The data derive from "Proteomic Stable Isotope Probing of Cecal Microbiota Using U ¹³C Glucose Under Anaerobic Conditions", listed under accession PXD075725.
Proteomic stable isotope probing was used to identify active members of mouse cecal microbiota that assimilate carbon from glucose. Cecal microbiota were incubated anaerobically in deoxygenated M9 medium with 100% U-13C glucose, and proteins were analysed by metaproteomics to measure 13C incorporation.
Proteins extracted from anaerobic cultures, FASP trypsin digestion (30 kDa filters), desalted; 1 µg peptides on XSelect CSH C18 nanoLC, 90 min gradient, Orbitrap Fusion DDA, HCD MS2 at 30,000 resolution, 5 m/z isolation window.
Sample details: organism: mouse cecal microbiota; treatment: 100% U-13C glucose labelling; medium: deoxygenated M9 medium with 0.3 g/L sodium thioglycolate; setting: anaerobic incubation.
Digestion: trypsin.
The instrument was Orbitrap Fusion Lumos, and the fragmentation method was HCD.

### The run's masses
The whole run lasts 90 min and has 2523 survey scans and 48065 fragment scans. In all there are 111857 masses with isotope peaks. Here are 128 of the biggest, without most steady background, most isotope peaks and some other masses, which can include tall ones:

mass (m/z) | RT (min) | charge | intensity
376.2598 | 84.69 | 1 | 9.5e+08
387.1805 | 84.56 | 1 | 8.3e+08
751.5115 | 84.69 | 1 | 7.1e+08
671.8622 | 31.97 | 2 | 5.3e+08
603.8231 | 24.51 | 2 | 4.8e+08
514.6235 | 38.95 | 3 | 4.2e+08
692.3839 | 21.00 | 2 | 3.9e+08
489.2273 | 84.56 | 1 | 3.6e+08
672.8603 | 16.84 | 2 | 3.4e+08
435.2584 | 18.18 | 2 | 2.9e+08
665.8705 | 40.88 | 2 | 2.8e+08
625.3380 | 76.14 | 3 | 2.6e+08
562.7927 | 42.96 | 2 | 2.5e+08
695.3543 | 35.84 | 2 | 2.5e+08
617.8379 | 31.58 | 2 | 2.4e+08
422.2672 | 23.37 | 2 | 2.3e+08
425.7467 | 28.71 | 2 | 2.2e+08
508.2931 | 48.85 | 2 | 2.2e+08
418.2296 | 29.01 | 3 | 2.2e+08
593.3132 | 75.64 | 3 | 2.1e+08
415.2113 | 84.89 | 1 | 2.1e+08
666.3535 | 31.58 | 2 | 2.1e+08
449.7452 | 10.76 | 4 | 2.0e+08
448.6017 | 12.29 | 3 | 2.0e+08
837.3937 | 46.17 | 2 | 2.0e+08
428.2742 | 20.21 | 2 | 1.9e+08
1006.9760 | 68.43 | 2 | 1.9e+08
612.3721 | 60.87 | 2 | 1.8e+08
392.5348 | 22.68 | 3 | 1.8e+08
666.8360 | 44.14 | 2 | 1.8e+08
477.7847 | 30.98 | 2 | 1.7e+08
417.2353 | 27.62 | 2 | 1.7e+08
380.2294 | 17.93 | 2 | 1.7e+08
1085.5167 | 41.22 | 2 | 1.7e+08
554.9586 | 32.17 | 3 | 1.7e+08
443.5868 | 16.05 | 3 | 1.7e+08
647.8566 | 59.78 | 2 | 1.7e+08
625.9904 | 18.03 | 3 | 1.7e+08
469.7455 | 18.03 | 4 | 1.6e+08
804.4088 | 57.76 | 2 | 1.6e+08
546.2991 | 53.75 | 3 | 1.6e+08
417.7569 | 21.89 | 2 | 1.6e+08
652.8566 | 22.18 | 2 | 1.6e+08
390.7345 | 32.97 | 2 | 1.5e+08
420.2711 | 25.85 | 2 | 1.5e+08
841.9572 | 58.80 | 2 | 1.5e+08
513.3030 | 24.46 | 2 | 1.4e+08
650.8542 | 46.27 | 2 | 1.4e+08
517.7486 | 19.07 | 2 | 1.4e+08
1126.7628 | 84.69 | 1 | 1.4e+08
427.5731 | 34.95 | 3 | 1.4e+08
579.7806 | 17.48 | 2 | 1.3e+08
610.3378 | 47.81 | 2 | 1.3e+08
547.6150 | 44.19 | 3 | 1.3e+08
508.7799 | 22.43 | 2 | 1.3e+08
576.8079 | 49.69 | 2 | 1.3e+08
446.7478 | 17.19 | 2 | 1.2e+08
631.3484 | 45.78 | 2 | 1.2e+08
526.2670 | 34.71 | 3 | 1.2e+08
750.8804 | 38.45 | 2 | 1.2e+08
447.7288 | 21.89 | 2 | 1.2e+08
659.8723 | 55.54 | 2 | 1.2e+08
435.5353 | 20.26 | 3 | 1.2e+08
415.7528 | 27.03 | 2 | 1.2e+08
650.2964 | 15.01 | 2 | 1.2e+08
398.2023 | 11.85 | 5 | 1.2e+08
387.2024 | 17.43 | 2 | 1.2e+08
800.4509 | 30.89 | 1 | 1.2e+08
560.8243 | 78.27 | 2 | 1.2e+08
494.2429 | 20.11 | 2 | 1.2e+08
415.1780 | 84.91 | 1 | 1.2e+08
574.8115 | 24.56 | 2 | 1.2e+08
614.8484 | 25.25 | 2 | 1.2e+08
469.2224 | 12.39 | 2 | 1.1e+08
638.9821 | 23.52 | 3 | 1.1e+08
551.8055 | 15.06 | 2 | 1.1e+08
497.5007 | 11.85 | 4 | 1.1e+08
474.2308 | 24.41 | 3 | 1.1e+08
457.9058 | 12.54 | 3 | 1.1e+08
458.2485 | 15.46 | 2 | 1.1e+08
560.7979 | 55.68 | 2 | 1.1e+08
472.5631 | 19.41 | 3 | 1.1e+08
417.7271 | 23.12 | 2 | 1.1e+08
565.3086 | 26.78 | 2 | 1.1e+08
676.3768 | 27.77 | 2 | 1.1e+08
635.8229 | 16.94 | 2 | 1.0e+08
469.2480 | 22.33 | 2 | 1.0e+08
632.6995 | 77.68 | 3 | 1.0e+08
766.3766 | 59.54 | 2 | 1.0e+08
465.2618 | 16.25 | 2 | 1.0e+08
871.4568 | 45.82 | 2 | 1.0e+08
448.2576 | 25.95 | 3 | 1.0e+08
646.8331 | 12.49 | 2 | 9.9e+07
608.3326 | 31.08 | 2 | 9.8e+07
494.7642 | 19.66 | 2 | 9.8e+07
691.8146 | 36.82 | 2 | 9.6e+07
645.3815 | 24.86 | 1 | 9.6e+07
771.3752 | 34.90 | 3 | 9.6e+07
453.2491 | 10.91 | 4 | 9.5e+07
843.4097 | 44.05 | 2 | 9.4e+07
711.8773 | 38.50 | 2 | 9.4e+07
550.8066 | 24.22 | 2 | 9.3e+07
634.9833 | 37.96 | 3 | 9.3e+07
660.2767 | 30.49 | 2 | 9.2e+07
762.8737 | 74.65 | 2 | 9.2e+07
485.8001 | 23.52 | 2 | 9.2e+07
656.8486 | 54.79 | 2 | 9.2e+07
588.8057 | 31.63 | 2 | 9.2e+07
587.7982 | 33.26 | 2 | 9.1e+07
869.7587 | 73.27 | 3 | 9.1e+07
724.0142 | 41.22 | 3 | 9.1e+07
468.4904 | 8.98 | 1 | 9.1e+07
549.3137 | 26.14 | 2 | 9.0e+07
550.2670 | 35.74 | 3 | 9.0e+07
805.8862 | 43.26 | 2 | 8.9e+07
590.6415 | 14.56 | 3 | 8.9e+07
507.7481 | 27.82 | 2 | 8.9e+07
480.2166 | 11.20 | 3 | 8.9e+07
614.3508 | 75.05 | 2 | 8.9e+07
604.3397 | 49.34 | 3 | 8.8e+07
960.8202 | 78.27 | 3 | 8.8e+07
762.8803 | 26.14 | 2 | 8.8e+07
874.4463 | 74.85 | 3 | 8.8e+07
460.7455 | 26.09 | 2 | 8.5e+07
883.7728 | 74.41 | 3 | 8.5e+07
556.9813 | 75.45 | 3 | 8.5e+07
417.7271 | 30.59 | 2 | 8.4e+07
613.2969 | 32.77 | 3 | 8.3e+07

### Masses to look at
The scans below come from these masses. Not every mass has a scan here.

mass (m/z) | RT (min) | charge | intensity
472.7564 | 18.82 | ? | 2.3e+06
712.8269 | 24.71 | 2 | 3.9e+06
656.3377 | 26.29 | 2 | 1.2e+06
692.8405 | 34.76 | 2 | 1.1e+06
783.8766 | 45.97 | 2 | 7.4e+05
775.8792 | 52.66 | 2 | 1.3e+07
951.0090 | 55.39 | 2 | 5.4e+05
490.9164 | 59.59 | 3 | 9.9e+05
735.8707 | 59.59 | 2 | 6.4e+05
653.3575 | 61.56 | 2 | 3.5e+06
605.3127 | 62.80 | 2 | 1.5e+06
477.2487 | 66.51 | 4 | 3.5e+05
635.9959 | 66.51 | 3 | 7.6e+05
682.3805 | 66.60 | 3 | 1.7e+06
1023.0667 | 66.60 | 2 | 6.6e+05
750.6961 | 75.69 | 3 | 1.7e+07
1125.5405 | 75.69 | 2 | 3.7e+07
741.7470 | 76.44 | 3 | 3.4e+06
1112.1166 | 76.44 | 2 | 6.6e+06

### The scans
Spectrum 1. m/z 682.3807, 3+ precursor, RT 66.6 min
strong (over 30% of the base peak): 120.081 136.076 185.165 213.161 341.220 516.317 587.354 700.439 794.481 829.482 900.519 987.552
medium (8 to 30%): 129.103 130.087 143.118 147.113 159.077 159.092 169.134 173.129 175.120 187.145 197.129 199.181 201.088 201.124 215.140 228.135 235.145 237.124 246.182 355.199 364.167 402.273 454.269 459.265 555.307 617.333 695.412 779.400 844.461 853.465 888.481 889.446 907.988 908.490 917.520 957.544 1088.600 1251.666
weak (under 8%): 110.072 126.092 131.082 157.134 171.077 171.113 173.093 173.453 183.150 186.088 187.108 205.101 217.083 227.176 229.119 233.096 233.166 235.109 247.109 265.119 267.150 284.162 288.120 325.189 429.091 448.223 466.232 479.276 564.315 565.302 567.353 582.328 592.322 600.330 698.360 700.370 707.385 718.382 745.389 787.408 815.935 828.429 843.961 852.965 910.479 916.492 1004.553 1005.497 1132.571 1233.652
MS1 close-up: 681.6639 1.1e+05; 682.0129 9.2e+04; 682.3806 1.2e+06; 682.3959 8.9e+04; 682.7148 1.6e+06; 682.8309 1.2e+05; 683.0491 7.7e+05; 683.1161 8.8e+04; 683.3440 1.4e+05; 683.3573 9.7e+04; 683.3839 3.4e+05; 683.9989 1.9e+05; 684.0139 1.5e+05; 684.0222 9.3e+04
Annotation: 147.113 -> y1 | 246.182 -> y2 | 173.129 -> y3 2+ | 402.273 -> y4 | 516.317 -> y5 | 587.354 -> y6 | 700.439 -> y7 | 829.482 -> y8 | 900.519 -> y9 | 987.552 -> y10 | 1088.600 -> y11 | 1251.666 -> y12 | 852.965 -> y17 2+ | 213.161 -> b2 | 341.220 -> b3 | 695.412 -> b7 | 794.481 -> b8 | 957.544 -> b9 | 129.103 -> y1-H2O | 130.087 -> y1-NH3 | 1233.652 -> y12-H2O | 617.333 -> y12-H2O 2+ | 843.961 -> y17-H2O 2+ | 844.461 -> y17-NH3 2+ | 907.988 -> y18-H2O 2+ | 908.490 -> y18-NH3 2+ | 185.165 -> a2 | 131.082 -> int(SA-CO) | 143.118 -> int(AV-CO) | 159.077 -> int(SA) | 169.134 -> int(PV-CO) | 171.113 -> int(AV) | 173.093 -> int(AE-CO) | 186.088 -> int(AN) | 187.108 -> int(VS) | 197.129 -> int(PV) | 201.088 -> int(AE) | 228.135 -> int(VQ) | 237.124 -> int(YT-CO) | 247.109 -> int(YT-H2O) | 265.119 -> int(YT) | 284.162 -> int(PVS) | 288.120 -> int(SAE) | 325.189 -> int(VQP) | 355.199 -> int(PVSA) | 454.269 -> int(PVSAV) | 136.076 -> immonium Y | 853.465 -> y17 2+ isotope
Top hit: IVQPVSAVYTSAELANGVVK - 0.99

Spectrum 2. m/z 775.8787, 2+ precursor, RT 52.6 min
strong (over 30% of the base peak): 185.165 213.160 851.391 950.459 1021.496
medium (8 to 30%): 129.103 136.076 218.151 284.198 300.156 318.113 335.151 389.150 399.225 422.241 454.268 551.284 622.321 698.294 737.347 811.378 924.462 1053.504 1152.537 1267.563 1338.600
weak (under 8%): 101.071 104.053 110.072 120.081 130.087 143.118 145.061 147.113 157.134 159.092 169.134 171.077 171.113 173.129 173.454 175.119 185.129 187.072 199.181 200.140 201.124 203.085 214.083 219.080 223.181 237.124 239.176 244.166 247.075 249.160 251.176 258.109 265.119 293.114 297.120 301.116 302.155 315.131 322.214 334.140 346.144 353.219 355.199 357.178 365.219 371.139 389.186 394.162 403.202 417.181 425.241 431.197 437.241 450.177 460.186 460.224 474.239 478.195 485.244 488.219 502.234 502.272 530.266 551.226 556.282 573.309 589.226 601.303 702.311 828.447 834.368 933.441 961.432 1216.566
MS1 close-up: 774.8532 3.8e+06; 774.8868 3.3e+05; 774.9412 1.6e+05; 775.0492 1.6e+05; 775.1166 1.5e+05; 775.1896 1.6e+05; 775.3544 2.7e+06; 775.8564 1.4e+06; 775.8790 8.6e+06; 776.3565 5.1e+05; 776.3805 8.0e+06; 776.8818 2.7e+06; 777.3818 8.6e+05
Annotation: 147.113 -> y1 | 218.151 -> y2 | 365.219 -> y3 | 422.241 -> y4 | 551.284 -> y5 | 622.321 -> y6 | 737.347 -> y7 | 851.391 -> y8 | 950.459 -> y9 | 1021.496 -> y10 | 1152.537 -> y11 | 1267.563 -> y12 | 1338.600 -> y13 | 213.160 -> b2 | 284.198 -> b3 | 399.225 -> b4 | 530.266 -> b5 | 601.303 -> b6 | 129.103 -> y1-H2O | 130.087 -> y1-NH3 | 200.140 -> y2-H2O | 201.124 -> y2-NH3 | 834.368 -> y8-NH3 | 933.441 -> y9-NH3 | 185.165 -> a2 | 502.272 -> a5 | 573.309 -> a6 | 143.118 -> int(AV-CO) | 157.134 -> int(LA-CO) | 171.113 -> int(AV) | 185.129 -> int(LA) | 187.072 -> int(AD) | 203.085 -> int(MA) | 219.080 -> int(DM-CO) | 247.075 -> int(DM) | 258.109 -> int(AEG) | 300.156 -> int(LAD) | 301.116 -> int(NDA) | 302.155 -> int(MAV) | 318.113 -> int(ADM) | 334.140 -> int(EGF) | 389.150 -> int(ADMA) | 417.181 -> int(DMAV) | 431.197 -> int(LADM) | 104.053 -> immonium M | 120.081 -> immonium F
Top hit: VLADMAVNDAEGFAK - 0.99

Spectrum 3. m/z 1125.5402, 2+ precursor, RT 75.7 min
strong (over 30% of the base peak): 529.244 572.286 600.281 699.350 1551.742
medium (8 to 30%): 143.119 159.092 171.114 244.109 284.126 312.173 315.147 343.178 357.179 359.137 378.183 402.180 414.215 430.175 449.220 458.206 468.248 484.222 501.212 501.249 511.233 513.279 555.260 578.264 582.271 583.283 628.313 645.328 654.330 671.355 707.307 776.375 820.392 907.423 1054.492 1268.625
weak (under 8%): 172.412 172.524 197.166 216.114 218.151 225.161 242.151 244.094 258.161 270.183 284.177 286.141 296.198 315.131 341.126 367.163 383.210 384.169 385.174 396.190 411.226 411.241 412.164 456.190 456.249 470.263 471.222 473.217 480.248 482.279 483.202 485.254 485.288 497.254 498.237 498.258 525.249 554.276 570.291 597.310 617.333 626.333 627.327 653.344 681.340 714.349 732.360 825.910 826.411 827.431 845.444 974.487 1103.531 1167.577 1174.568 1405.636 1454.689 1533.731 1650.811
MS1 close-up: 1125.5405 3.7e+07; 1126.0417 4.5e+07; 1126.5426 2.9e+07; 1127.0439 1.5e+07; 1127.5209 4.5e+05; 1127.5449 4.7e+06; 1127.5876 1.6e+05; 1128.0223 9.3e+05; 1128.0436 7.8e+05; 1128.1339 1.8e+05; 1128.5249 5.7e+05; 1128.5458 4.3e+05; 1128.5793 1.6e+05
Annotation: 218.151 -> y2 | 378.183 -> y3 | 449.220 -> y4 | 578.264 -> y5 | 707.307 -> y6 | 820.392 -> y7 | 907.423 -> y8 | 1054.492 -> y9 | 1167.577 -> y10 | 1268.625 -> y11 | 1454.689 -> y13 | 1551.742 -> y14 | 776.375 -> y14 2+ | 1650.811 -> y15 | 825.910 -> y15 2+ | 171.114 -> b2 | 242.151 -> b3 | 357.179 -> b4 | 600.281 -> b6 | 699.350 -> b7 | 1533.731 -> y14-H2O | 396.190 -> b5-H2O | 582.271 -> b6-H2O | 681.340 -> b7-H2O | 143.119 -> a2 | 572.286 -> a6 | 671.355 -> a7 | 216.114 -> int(GW-CO) | 244.094 -> int(ADG) | 244.109 -> int(GW) | 284.126 -> int(PGE) | 286.141 -> int(VAD) | 343.178 -> int(GWV) | 359.137 -> int(DGW) | 383.210 -> int(WVP) | 385.174 -> int(PGET) | 430.175 -> int(ADGW) | 458.206 -> int(DGWV) | 498.258 -> int(PGETL) | 645.328 -> int(PGETLF) | 159.092 -> immonium W | 826.411 -> y15 2+ isotope
Top hit: AVADGWVPGETLFSIEEAC[+57.0215]AK - 0.99

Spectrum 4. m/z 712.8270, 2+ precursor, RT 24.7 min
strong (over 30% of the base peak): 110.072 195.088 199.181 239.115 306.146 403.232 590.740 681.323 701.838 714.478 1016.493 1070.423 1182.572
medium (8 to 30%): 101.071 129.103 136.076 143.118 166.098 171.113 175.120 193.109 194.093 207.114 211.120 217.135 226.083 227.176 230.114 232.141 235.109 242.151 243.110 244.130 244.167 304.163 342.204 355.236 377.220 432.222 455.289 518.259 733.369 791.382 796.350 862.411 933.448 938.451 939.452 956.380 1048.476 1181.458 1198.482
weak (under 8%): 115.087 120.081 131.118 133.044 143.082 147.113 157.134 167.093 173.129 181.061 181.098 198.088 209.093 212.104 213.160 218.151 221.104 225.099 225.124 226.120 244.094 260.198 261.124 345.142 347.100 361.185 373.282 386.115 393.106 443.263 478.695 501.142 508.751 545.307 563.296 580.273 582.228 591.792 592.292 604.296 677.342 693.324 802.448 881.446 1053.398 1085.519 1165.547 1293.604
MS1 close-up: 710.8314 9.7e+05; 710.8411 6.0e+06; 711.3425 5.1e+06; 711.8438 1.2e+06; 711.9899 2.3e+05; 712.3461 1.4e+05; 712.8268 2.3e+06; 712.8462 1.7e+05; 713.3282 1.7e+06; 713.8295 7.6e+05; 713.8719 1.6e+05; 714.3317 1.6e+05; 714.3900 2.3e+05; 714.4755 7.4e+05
Annotation: 175.120 -> y1 | 304.163 -> y2 | 403.232 -> y3 | 518.259 -> y4 | 681.323 -> y5 | 796.350 -> y6 | 956.380 -> y7 | 478.695 -> y7 2+ | 1070.423 -> y8 | 1198.482 -> y9 | 227.176 -> b2 | 355.236 -> b3 | 1053.398 -> y8-NH3 | 1181.458 -> y9-NH3 | 590.740 -> y9-H2O 2+ | 199.181 -> a2 | 101.071 -> immonium Q | 133.044 -> immonium C(cam) | 136.076 -> immonium Y
Top hit: LLQNC[+57.0215]DYDVER - 0.99

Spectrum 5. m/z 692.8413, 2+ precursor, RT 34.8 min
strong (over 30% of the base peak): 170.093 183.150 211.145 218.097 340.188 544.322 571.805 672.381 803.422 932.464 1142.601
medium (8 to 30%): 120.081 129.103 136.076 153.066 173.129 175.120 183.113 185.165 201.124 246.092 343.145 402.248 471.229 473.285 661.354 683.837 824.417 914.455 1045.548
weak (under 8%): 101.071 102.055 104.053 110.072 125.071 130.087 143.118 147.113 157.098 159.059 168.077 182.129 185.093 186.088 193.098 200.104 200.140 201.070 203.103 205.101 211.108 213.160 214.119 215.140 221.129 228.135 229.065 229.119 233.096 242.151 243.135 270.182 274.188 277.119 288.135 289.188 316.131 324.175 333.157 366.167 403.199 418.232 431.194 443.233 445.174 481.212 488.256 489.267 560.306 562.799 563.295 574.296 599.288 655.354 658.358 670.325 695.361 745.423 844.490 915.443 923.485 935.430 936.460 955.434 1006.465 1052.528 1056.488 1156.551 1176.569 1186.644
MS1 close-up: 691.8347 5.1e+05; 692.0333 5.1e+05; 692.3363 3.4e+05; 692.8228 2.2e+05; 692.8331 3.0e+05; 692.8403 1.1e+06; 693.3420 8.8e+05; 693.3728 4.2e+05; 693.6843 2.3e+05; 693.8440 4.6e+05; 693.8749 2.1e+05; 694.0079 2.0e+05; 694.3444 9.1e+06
Annotation: 147.113 -> y1 | 289.188 -> y3 | 418.232 -> y4 | 489.267 -> y5 | 560.306 -> y6 | 661.354 -> y7 | 824.417 -> y8 | 923.485 -> y9 | 1052.528 -> y10 | 186.088 -> b2 | 333.157 -> b3 | 129.103 -> y1-H2O | 130.087 -> y1-NH3 | 200.140 -> y2-H2O | 201.124 -> y2-NH3 | 168.077 -> b2-H2O | 316.131 -> b3-NH3 | 445.174 -> b4-NH3 | 101.071 -> a1 | 683.837 -> precursor-H2O 2+ | 102.055 -> immonium E | 120.081 -> immonium F | 136.076 -> immonium Y
Top hit: QGFEVYTAAEAAK - 0.90

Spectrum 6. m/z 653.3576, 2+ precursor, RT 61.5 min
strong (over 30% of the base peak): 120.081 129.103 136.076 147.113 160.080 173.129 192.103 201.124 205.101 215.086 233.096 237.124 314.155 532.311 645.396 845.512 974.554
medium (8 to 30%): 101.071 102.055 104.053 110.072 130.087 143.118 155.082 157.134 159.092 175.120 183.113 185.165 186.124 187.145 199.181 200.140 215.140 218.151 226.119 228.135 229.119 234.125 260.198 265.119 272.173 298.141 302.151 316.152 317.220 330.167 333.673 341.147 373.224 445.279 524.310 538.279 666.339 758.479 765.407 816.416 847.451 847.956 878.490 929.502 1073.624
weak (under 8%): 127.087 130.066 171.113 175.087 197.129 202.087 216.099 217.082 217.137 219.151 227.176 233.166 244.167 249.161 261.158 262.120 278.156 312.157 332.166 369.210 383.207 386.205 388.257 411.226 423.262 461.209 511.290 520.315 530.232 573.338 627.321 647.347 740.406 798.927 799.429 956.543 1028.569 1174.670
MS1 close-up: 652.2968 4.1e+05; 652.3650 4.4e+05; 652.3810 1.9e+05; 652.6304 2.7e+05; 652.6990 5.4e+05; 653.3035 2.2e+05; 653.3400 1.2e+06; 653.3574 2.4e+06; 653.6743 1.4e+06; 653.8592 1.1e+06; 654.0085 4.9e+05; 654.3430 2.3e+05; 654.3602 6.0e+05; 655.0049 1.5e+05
Annotation: 147.113 -> y1 | 218.151 -> y2 | 317.220 -> y3 | 388.257 -> y4 | 445.279 -> y5 | 532.311 -> y6 | 645.396 -> y7 | 758.479 -> y8 | 845.512 -> y9 | 423.262 -> y9 2+ | 974.554 -> y10 | 1073.624 -> y11 | 1174.670 -> y12 | 233.096 -> b2 | 332.166 -> b3 | 461.209 -> b4 | 129.103 -> y1-H2O | 130.087 -> y1-NH3 | 200.140 -> y2-H2O | 201.124 -> y2-NH3 | 956.543 -> y10-H2O | 215.086 -> b2-H2O | 314.155 -> b3-H2O | 530.232 -> b5-H2O | 205.101 -> a2 | 216.099 -> int(SGA) | 228.135 -> int(GAV) | 298.141 -> int(VES-H2O) | 312.157 -> int(TVE-H2O) | 316.152 -> int(VES) | 330.167 -> int(TVE) | 102.055 -> immonium E | 104.053 -> immonium M
Top hit: MTVESIISGAVAK - 0.99
Probably mixed in: YTPGFVHQVIYETYLK (3+, m/z 653.34): 260.198 -> y2 | 265.119 -> b2 | 524.310 -> y4 | 816.416 -> y6 | 929.502 -> y7 | 1028.569 -> y8

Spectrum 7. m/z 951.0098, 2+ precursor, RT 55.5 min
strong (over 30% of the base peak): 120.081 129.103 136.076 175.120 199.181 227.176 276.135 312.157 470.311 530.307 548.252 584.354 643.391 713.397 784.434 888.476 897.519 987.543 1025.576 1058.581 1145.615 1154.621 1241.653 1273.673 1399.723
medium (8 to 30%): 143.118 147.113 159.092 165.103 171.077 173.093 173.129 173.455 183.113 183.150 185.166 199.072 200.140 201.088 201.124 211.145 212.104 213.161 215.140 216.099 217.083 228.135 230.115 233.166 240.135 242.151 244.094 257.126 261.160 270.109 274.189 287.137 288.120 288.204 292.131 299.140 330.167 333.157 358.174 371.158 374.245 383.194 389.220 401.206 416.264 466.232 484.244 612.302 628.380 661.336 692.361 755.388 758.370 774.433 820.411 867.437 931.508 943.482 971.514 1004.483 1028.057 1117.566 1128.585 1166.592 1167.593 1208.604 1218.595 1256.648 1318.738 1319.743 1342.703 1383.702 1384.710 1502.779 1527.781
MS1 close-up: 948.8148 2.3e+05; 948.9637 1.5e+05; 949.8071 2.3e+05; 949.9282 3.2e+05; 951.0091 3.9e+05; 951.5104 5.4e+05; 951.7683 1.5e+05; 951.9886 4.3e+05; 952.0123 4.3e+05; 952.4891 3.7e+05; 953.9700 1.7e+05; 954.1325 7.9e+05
Annotation: 175.120 -> y1 | 274.189 -> y2 | 470.311 -> y4 | 584.354 -> y5 | 713.397 -> y6 | 784.434 -> y7 | 897.519 -> y8 | 1025.576 -> y9 | 1154.621 -> y10 | 1241.653 -> y11 | 1342.703 -> y12 | 1399.723 -> y13 | 1527.781 -> y14 | 227.176 -> b2 | 374.245 -> b3 | 755.388 -> y14-H2O 2+ | 199.181 -> a2 | 287.137 -> int(QGT) | 333.157 -> int(FQG) | 389.220 -> int(LFQ) | 120.081 -> immonium F
Top hit: ILFQGTSEQLAENPVVR - 0.99

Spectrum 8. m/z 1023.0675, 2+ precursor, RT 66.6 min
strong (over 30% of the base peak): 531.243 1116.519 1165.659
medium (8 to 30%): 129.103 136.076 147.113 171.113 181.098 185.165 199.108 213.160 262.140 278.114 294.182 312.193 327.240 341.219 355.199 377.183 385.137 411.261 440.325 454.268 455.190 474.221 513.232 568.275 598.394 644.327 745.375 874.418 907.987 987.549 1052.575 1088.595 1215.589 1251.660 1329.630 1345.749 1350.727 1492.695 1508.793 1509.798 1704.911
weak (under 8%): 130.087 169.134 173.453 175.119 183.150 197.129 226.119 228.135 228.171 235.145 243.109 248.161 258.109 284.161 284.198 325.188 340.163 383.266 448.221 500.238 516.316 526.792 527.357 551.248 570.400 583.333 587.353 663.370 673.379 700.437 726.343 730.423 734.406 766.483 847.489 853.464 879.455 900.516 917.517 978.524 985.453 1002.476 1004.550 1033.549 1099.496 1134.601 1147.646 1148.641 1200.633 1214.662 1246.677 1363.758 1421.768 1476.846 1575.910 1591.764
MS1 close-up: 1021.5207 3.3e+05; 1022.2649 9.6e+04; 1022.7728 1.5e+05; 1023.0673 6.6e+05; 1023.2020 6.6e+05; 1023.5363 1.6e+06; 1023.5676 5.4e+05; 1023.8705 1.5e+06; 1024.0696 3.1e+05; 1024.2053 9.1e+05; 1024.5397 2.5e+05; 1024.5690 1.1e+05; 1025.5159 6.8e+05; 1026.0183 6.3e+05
Same neutral mass as scan 1, in a different charge state and at about the same time. Shared peaks include that scan's y1, y5, y6, y7, y9, y10, y11 and y12.
Annotation: 147.113 -> y1 | 516.316 -> y5 | 587.353 -> y6 | 700.437 -> y7 | 900.516 -> y9 | 987.549 -> y10 | 1088.595 -> y11 | 1251.660 -> y12 | 1350.727 -> y13 | 1421.768 -> y14 | 1508.793 -> y15 | 1704.911 -> y17 | 213.160 -> b2 | 341.219 -> b3 | 129.103 -> y1-H2O | 130.087 -> y1-NH3 | 228.171 -> y2-H2O | 327.240 -> y3-H2O | 907.987 -> y18-H2O 2+ | 185.165 -> a2 | 136.076 -> immonium Y | 1509.798 -> y15 isotope
Top hit: IVQPVSAVYTSAELANGVVK - 0.99

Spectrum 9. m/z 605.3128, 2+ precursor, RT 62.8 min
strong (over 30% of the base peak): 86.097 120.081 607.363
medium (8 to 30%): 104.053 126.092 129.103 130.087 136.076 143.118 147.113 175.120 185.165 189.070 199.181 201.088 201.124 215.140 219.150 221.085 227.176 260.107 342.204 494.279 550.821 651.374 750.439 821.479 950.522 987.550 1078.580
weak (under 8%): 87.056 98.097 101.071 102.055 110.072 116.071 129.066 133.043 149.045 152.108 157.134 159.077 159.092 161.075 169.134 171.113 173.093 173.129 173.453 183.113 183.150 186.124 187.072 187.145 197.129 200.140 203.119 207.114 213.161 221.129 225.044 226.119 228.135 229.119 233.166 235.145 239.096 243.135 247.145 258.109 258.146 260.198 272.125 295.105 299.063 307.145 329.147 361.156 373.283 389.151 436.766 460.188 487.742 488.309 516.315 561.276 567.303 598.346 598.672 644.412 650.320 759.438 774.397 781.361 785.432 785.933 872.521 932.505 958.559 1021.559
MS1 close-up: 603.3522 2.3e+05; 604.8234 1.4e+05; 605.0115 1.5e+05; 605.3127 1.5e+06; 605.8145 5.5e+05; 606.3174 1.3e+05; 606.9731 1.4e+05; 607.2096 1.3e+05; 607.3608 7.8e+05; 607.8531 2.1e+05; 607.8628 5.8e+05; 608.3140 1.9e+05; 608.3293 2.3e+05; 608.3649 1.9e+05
Annotation: 147.113 -> y1 | 260.198 -> y2 | 373.283 -> y3 | 488.309 -> y4 | 651.374 -> y5 | 750.439 -> y6 | 821.479 -> y7 | 950.522 -> y8 | 1021.559 -> y9 | 1078.580 -> y10 | 189.070 -> b2 | 260.107 -> b3 | 389.151 -> b4 | 460.188 -> b5 | 129.103 -> y1-H2O | 130.087 -> y1-NH3 | 932.505 -> y8-H2O | 161.075 -> a2 | 361.156 -> a4 | 258.109 -> int(GAE) | 272.125 -> int(AEA) | 329.147 -> int(GAEA) | 342.204 -> int(DLL) | 86.097 -> immonium L/I | 102.055 -> immonium E | 104.053 -> immonium M | 136.076 -> immonium Y
Top hit: MGAEAVYDLLK - 0.99

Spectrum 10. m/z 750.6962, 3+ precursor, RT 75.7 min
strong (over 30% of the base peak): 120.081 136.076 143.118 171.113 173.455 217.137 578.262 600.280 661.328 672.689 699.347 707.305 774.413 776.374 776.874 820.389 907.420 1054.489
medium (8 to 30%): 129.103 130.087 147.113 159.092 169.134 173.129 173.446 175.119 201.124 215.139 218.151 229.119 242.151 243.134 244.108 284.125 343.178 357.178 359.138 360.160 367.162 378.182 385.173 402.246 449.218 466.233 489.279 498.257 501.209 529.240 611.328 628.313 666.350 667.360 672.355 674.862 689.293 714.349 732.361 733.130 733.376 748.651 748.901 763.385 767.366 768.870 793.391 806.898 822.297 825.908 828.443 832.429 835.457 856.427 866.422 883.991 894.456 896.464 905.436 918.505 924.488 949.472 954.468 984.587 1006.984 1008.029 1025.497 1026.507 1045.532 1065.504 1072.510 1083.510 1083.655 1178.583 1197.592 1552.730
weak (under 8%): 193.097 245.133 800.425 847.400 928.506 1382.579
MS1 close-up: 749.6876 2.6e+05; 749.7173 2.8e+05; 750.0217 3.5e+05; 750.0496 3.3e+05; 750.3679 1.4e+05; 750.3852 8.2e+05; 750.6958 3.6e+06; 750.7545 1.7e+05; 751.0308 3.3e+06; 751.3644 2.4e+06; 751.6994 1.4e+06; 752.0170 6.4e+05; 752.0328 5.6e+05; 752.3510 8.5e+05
The same neutral mass as scan 3, at another charge and at about the same time. The peaks in common include scan 3's y4, y5, y6, y7, y8, y9, y14 2+ and y15 2+.
Annotation: 147.113 -> y1 | 218.151 -> y2 | 378.182 -> y3 | 449.218 -> y4 | 578.262 -> y5 | 707.305 -> y6 | 820.389 -> y7 | 907.420 -> y8 | 1054.489 -> y9 | 776.374 -> y14 2+ | 825.908 -> y15 2+ | 171.113 -> b2 | 242.151 -> b3 | 357.178 -> b4 | 600.280 -> b6 | 699.347 -> b7 | 1083.510 -> b11 | 129.103 -> y1-H2O | 130.087 -> y1-NH3 | 201.124 -> y2-NH3 | 689.293 -> y6-H2O | 767.366 -> y14-H2O 2+ | 1065.504 -> b11-H2O | 1178.583 -> b12-H2O | 143.118 -> a2 | 215.139 -> int(TL) | 243.134 -> int(IE) | 244.108 -> int(GW) | 284.125 -> int(PGE) | 343.178 -> int(GWV) | 359.138 -> int(DGW) | 385.173 -> int(PGET) | 498.257 -> int(PGETL) | 120.081 -> immonium F | 159.092 -> immonium W | 776.874 -> y14 2+ isotope
Top hit: AVADGWVPGETLFSIEEAC[+57.0215]AK - 0.99

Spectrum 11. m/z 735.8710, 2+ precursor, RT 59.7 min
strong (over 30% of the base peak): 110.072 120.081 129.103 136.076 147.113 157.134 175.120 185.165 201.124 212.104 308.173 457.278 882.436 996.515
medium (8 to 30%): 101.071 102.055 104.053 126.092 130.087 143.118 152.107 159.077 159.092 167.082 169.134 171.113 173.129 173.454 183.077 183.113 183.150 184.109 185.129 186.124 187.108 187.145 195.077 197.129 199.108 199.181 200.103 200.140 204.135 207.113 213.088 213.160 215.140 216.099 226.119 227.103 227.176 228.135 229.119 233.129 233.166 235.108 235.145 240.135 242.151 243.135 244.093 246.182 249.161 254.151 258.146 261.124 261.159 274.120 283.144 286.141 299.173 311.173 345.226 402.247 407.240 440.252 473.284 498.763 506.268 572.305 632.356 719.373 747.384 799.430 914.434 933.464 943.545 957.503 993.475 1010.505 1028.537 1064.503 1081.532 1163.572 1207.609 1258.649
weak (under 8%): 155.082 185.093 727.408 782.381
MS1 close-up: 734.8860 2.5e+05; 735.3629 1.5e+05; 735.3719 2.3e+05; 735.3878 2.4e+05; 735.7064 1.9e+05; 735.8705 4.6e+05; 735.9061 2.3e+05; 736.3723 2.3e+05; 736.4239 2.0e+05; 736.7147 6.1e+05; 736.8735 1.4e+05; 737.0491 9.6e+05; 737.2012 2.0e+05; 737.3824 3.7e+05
Annotation: 175.120 -> y1 | 632.356 -> y6 | 747.384 -> y7 | 933.464 -> y8 | 1064.503 -> y9 | 1163.572 -> y10 | 171.113 -> b2 | 308.173 -> b3 | 407.240 -> b4 | 143.118 -> a2 | 104.053 -> immonium M | 110.072 -> immonium H | 159.092 -> immonium W
Top hit: LGHVMWDLVGMGR - 0.90

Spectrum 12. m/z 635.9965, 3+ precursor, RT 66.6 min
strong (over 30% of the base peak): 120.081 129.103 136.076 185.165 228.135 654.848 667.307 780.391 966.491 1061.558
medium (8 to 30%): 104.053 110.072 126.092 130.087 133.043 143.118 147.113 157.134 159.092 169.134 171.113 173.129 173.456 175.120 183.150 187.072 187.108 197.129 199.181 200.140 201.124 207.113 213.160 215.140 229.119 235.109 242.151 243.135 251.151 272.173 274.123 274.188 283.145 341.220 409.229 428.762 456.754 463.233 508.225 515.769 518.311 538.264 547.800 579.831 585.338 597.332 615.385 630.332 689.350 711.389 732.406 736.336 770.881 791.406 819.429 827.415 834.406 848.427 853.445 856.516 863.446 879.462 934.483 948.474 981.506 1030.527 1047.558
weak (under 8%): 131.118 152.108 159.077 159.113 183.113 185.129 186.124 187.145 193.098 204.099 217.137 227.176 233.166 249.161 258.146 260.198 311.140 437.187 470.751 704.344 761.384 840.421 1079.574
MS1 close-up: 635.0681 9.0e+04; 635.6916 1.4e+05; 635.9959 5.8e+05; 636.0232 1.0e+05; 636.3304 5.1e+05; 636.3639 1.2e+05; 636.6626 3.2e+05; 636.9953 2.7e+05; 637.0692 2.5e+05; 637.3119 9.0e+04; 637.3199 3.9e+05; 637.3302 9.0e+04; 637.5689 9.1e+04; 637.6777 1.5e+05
Annotation: 175.120 -> y1 | 538.264 -> y4 | 667.307 -> y5 | 780.391 -> y6 | 879.462 -> y7 | 966.491 -> y8 | 1079.574 -> y9 | 251.151 -> b2 | 827.415 -> b7 | 470.751 -> b8 2+ | 948.474 -> y8-H2O | 1061.558 -> y9-H2O | 104.053 -> immonium M | 110.072 -> immonium H | 120.081 -> immonium F
Top hit: HIDKTTMISVLEESFR - 0.99

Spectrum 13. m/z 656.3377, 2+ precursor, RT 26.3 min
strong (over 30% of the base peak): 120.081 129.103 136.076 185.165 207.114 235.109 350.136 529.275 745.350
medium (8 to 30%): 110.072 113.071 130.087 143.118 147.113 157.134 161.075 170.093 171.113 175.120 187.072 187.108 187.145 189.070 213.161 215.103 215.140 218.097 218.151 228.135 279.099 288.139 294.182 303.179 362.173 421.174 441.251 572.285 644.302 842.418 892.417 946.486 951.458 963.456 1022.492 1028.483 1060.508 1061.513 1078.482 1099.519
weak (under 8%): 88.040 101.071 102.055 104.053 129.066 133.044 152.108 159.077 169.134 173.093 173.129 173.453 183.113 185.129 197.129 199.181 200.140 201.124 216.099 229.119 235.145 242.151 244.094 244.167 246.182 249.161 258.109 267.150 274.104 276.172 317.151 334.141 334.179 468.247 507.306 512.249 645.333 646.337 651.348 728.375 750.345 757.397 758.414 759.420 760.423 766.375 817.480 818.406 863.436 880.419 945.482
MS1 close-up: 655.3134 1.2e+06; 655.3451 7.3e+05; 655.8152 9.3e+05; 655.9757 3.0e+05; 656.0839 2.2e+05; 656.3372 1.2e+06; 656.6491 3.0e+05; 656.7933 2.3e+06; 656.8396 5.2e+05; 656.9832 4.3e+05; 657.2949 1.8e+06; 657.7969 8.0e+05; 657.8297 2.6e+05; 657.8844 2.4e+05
Annotation: 175.120 -> y1 | 572.285 -> y4 | 728.375 -> y6 | 842.418 -> y7 | 1028.483 -> y9 | 1099.519 -> y10 | 213.161 -> b2 | 185.165 -> a2 | 102.055 -> immonium E | 136.076 -> immonium Y
Top hit: LVAGENGVYAYR - 0.80; alternatively anything else - 0.20

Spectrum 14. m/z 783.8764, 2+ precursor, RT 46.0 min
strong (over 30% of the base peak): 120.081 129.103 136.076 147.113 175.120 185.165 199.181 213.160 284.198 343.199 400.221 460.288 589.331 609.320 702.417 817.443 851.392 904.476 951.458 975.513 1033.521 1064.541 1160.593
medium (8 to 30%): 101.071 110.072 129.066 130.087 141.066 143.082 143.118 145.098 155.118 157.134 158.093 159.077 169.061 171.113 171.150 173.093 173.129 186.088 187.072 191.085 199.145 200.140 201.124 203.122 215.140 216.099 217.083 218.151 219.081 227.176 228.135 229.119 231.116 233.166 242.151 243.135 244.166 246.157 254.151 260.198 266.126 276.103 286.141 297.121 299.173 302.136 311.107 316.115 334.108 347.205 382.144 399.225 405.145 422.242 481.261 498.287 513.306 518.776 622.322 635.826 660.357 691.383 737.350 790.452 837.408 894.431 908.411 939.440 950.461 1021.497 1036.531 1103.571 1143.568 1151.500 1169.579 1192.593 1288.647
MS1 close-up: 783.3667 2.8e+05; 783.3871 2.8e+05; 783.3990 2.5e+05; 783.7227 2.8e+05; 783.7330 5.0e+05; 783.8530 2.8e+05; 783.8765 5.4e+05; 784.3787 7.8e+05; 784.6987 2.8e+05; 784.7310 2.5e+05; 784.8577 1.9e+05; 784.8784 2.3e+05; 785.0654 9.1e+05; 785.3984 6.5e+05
Against scan 2, this peptide measures about 16.00 Da heavier. The peaks in common include that scan's y1, y2, y4, y6, y7, y8, y9 and y10.
Annotation: 147.113 -> y1 | 218.151 -> y2 | 422.242 -> y4 | 622.322 -> y6 | 737.350 -> y7 | 851.392 -> y8 | 950.461 -> y9 | 1021.497 -> y10 | 213.160 -> b2 | 284.198 -> b3 | 399.225 -> b4 | 129.103 -> y1-H2O | 130.087 -> y1-NH3 | 200.140 -> y2-H2O | 201.124 -> y2-NH3 | 1151.500 -> y11-NH3 | 185.165 -> a2 | 120.081 -> immonium F
Top hit: VLADM[+15.9949]AVNDAEGFAK - 0.99
Probably mixed in: VMIHQPMGGIQGQASDIEITAR (3+, m/z 784.73): 175.120 -> y1 | 231.116 -> b2 | 246.157 -> y2 | 347.205 -> y3 | 460.288 -> y4 | 481.261 -> b4 | 589.331 -> y5 | 609.320 -> b5 | 702.417 -> y6 | 817.443 -> y7 | 837.408 -> b7 | 894.431 -> b8 | 904.476 -> y8 | 951.458 -> b9 | 975.513 -> y9 | 1064.541 -> b10 | 1103.571 -> y10 | 1160.593 -> y11 | 1192.593 -> b11 | 1288.647 -> y12

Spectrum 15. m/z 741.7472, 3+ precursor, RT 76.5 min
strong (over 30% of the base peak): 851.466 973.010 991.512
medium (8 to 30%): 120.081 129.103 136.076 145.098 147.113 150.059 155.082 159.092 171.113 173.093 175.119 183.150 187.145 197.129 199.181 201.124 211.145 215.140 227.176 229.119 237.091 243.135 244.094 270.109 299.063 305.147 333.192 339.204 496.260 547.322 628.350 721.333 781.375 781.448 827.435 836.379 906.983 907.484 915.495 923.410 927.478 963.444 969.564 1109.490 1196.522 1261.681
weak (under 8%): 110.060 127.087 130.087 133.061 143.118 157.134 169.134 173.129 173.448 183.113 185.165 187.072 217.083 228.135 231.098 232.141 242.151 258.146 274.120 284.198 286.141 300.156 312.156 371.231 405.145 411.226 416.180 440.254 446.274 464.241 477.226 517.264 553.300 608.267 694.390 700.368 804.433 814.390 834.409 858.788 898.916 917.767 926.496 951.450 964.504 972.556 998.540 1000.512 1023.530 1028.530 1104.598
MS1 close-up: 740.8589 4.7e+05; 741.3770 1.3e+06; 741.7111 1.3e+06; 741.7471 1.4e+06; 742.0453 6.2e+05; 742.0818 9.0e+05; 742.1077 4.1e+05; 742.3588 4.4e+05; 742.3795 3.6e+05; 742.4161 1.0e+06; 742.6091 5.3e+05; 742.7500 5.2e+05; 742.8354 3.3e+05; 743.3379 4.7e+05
Annotation: 147.113 -> y1 | 781.375 -> y7 | 991.512 -> y9 | 496.260 -> y9 2+ | 1104.598 -> y10 | 229.119 -> b2 | 781.448 -> b8 | 129.103 -> y1-H2O | 130.087 -> y1-NH3 | 553.300 -> b6-H2O | 201.124 -> a2 | 120.081 -> immonium F
Top hit: EVLGATPLPIQIPIGAEETFK - 0.90

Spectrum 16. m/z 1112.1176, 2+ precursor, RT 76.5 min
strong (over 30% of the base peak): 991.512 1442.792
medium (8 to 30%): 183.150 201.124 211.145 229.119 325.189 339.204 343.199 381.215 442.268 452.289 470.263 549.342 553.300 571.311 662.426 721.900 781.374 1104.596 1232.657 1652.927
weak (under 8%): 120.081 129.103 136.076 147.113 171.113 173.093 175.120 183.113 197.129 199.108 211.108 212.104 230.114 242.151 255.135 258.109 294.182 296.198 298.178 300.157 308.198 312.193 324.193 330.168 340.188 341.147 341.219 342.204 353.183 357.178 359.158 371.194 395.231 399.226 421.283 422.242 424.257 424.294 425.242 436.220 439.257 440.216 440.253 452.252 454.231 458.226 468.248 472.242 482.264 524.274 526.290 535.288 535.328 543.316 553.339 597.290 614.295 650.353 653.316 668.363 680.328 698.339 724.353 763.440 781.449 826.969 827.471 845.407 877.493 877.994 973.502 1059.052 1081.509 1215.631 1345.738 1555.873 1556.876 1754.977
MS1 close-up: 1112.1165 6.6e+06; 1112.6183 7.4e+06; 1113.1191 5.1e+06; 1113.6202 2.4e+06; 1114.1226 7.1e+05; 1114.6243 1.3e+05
The same neutral mass as scan 15, at another charge and at about the same time. The peaks in common include scan 15's b2, b8, y1, y7, y9 and y10.
Annotation: 147.113 -> y1 | 294.182 -> y2 | 395.231 -> y3 | 524.274 -> y4 | 653.316 -> y5 | 724.353 -> y6 | 781.374 -> y7 | 991.512 -> y9 | 1104.596 -> y10 | 1232.657 -> y11 | 1345.738 -> y12 | 1442.792 -> y13 | 721.900 -> y13 2+ | 1555.873 -> y14 | 1652.927 -> y15 | 826.969 -> y15 2+ | 877.493 -> y16 2+ | 229.119 -> b2 | 342.204 -> b3 | 399.226 -> b4 | 470.263 -> b5 | 571.311 -> b6 | 668.363 -> b7 | 781.449 -> b8 | 129.103 -> y1-H2O | 973.502 -> y9-H2O | 1215.631 -> y11-NH3 | 211.108 -> b2-H2O | 324.193 -> b3-H2O | 381.215 -> b4-H2O | 452.252 -> b5-H2O | 553.300 -> b6-H2O | 650.353 -> b7-H2O | 763.440 -> b8-H2O | 201.124 -> a2 | 442.268 -> a5 | 543.316 -> a6 | 171.113 -> int(LG) | 173.093 -> int(AT) | 183.150 -> int(PL-CO) | 199.108 -> int(TP) | 211.145 -> int(PL) | 212.104 -> int(GAT-H2O) | 230.114 -> int(GAT) | 242.151 -> int(IQ) | 258.109 -> int(GAE) | 308.198 -> int(PLP) | 312.193 -> int(TPL) | 339.204 -> int(PIQ) | 341.219 -> int(VLGA) | 343.199 -> int(LGAT) | 371.194 -> int(IGAE) | 421.283 -> int(PLPI) | 452.289 -> int(LPIQ) | 468.248 -> int(PIGAE) | 549.342 -> int(PLPIQ) | 597.290 -> int(PIGAEE) | 662.426 -> int(PLPIQI) | 120.081 -> immonium F | 827.471 -> y15 2+ isotope | 877.994 -> y16 2+ isotope | 1556.876 -> y14 isotope
Top hit: EVLGATPLPIQIPIGAEETFK - 0.99

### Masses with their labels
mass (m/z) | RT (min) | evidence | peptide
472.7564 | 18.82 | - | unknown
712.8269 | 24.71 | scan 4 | LLQNC[+57.0215]DYDVER
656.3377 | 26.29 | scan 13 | LVAGENGVYAYR (uncertain)
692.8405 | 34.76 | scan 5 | QGFEVYTAAEAAK
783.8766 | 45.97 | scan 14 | VLADM[+15.9949]AVNDAEGFAK
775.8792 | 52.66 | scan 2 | VLADMAVNDAEGFAK
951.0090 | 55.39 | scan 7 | ILFQGTSEQLAENPVVR
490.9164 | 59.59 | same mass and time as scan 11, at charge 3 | LGHVMWDLVGMGR
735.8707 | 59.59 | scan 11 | LGHVMWDLVGMGR
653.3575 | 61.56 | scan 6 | MTVESIISGAVAK
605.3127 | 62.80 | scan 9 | MGAEAVYDLLK
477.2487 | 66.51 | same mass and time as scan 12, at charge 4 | HIDKTTMISVLEESFR
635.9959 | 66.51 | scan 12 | HIDKTTMISVLEESFR
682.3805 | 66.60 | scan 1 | IVQPVSAVYTSAELANGVVK
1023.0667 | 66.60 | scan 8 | IVQPVSAVYTSAELANGVVK
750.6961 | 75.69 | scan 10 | AVADGWVPGETLFSIEEAC[+57.0215]AK
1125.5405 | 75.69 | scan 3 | AVADGWVPGETLFSIEEAC[+57.0215]AK
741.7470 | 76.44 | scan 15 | EVLGATPLPIQIPIGAEETFK
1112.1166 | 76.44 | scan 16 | EVLGATPLPIQIPIGAEETFK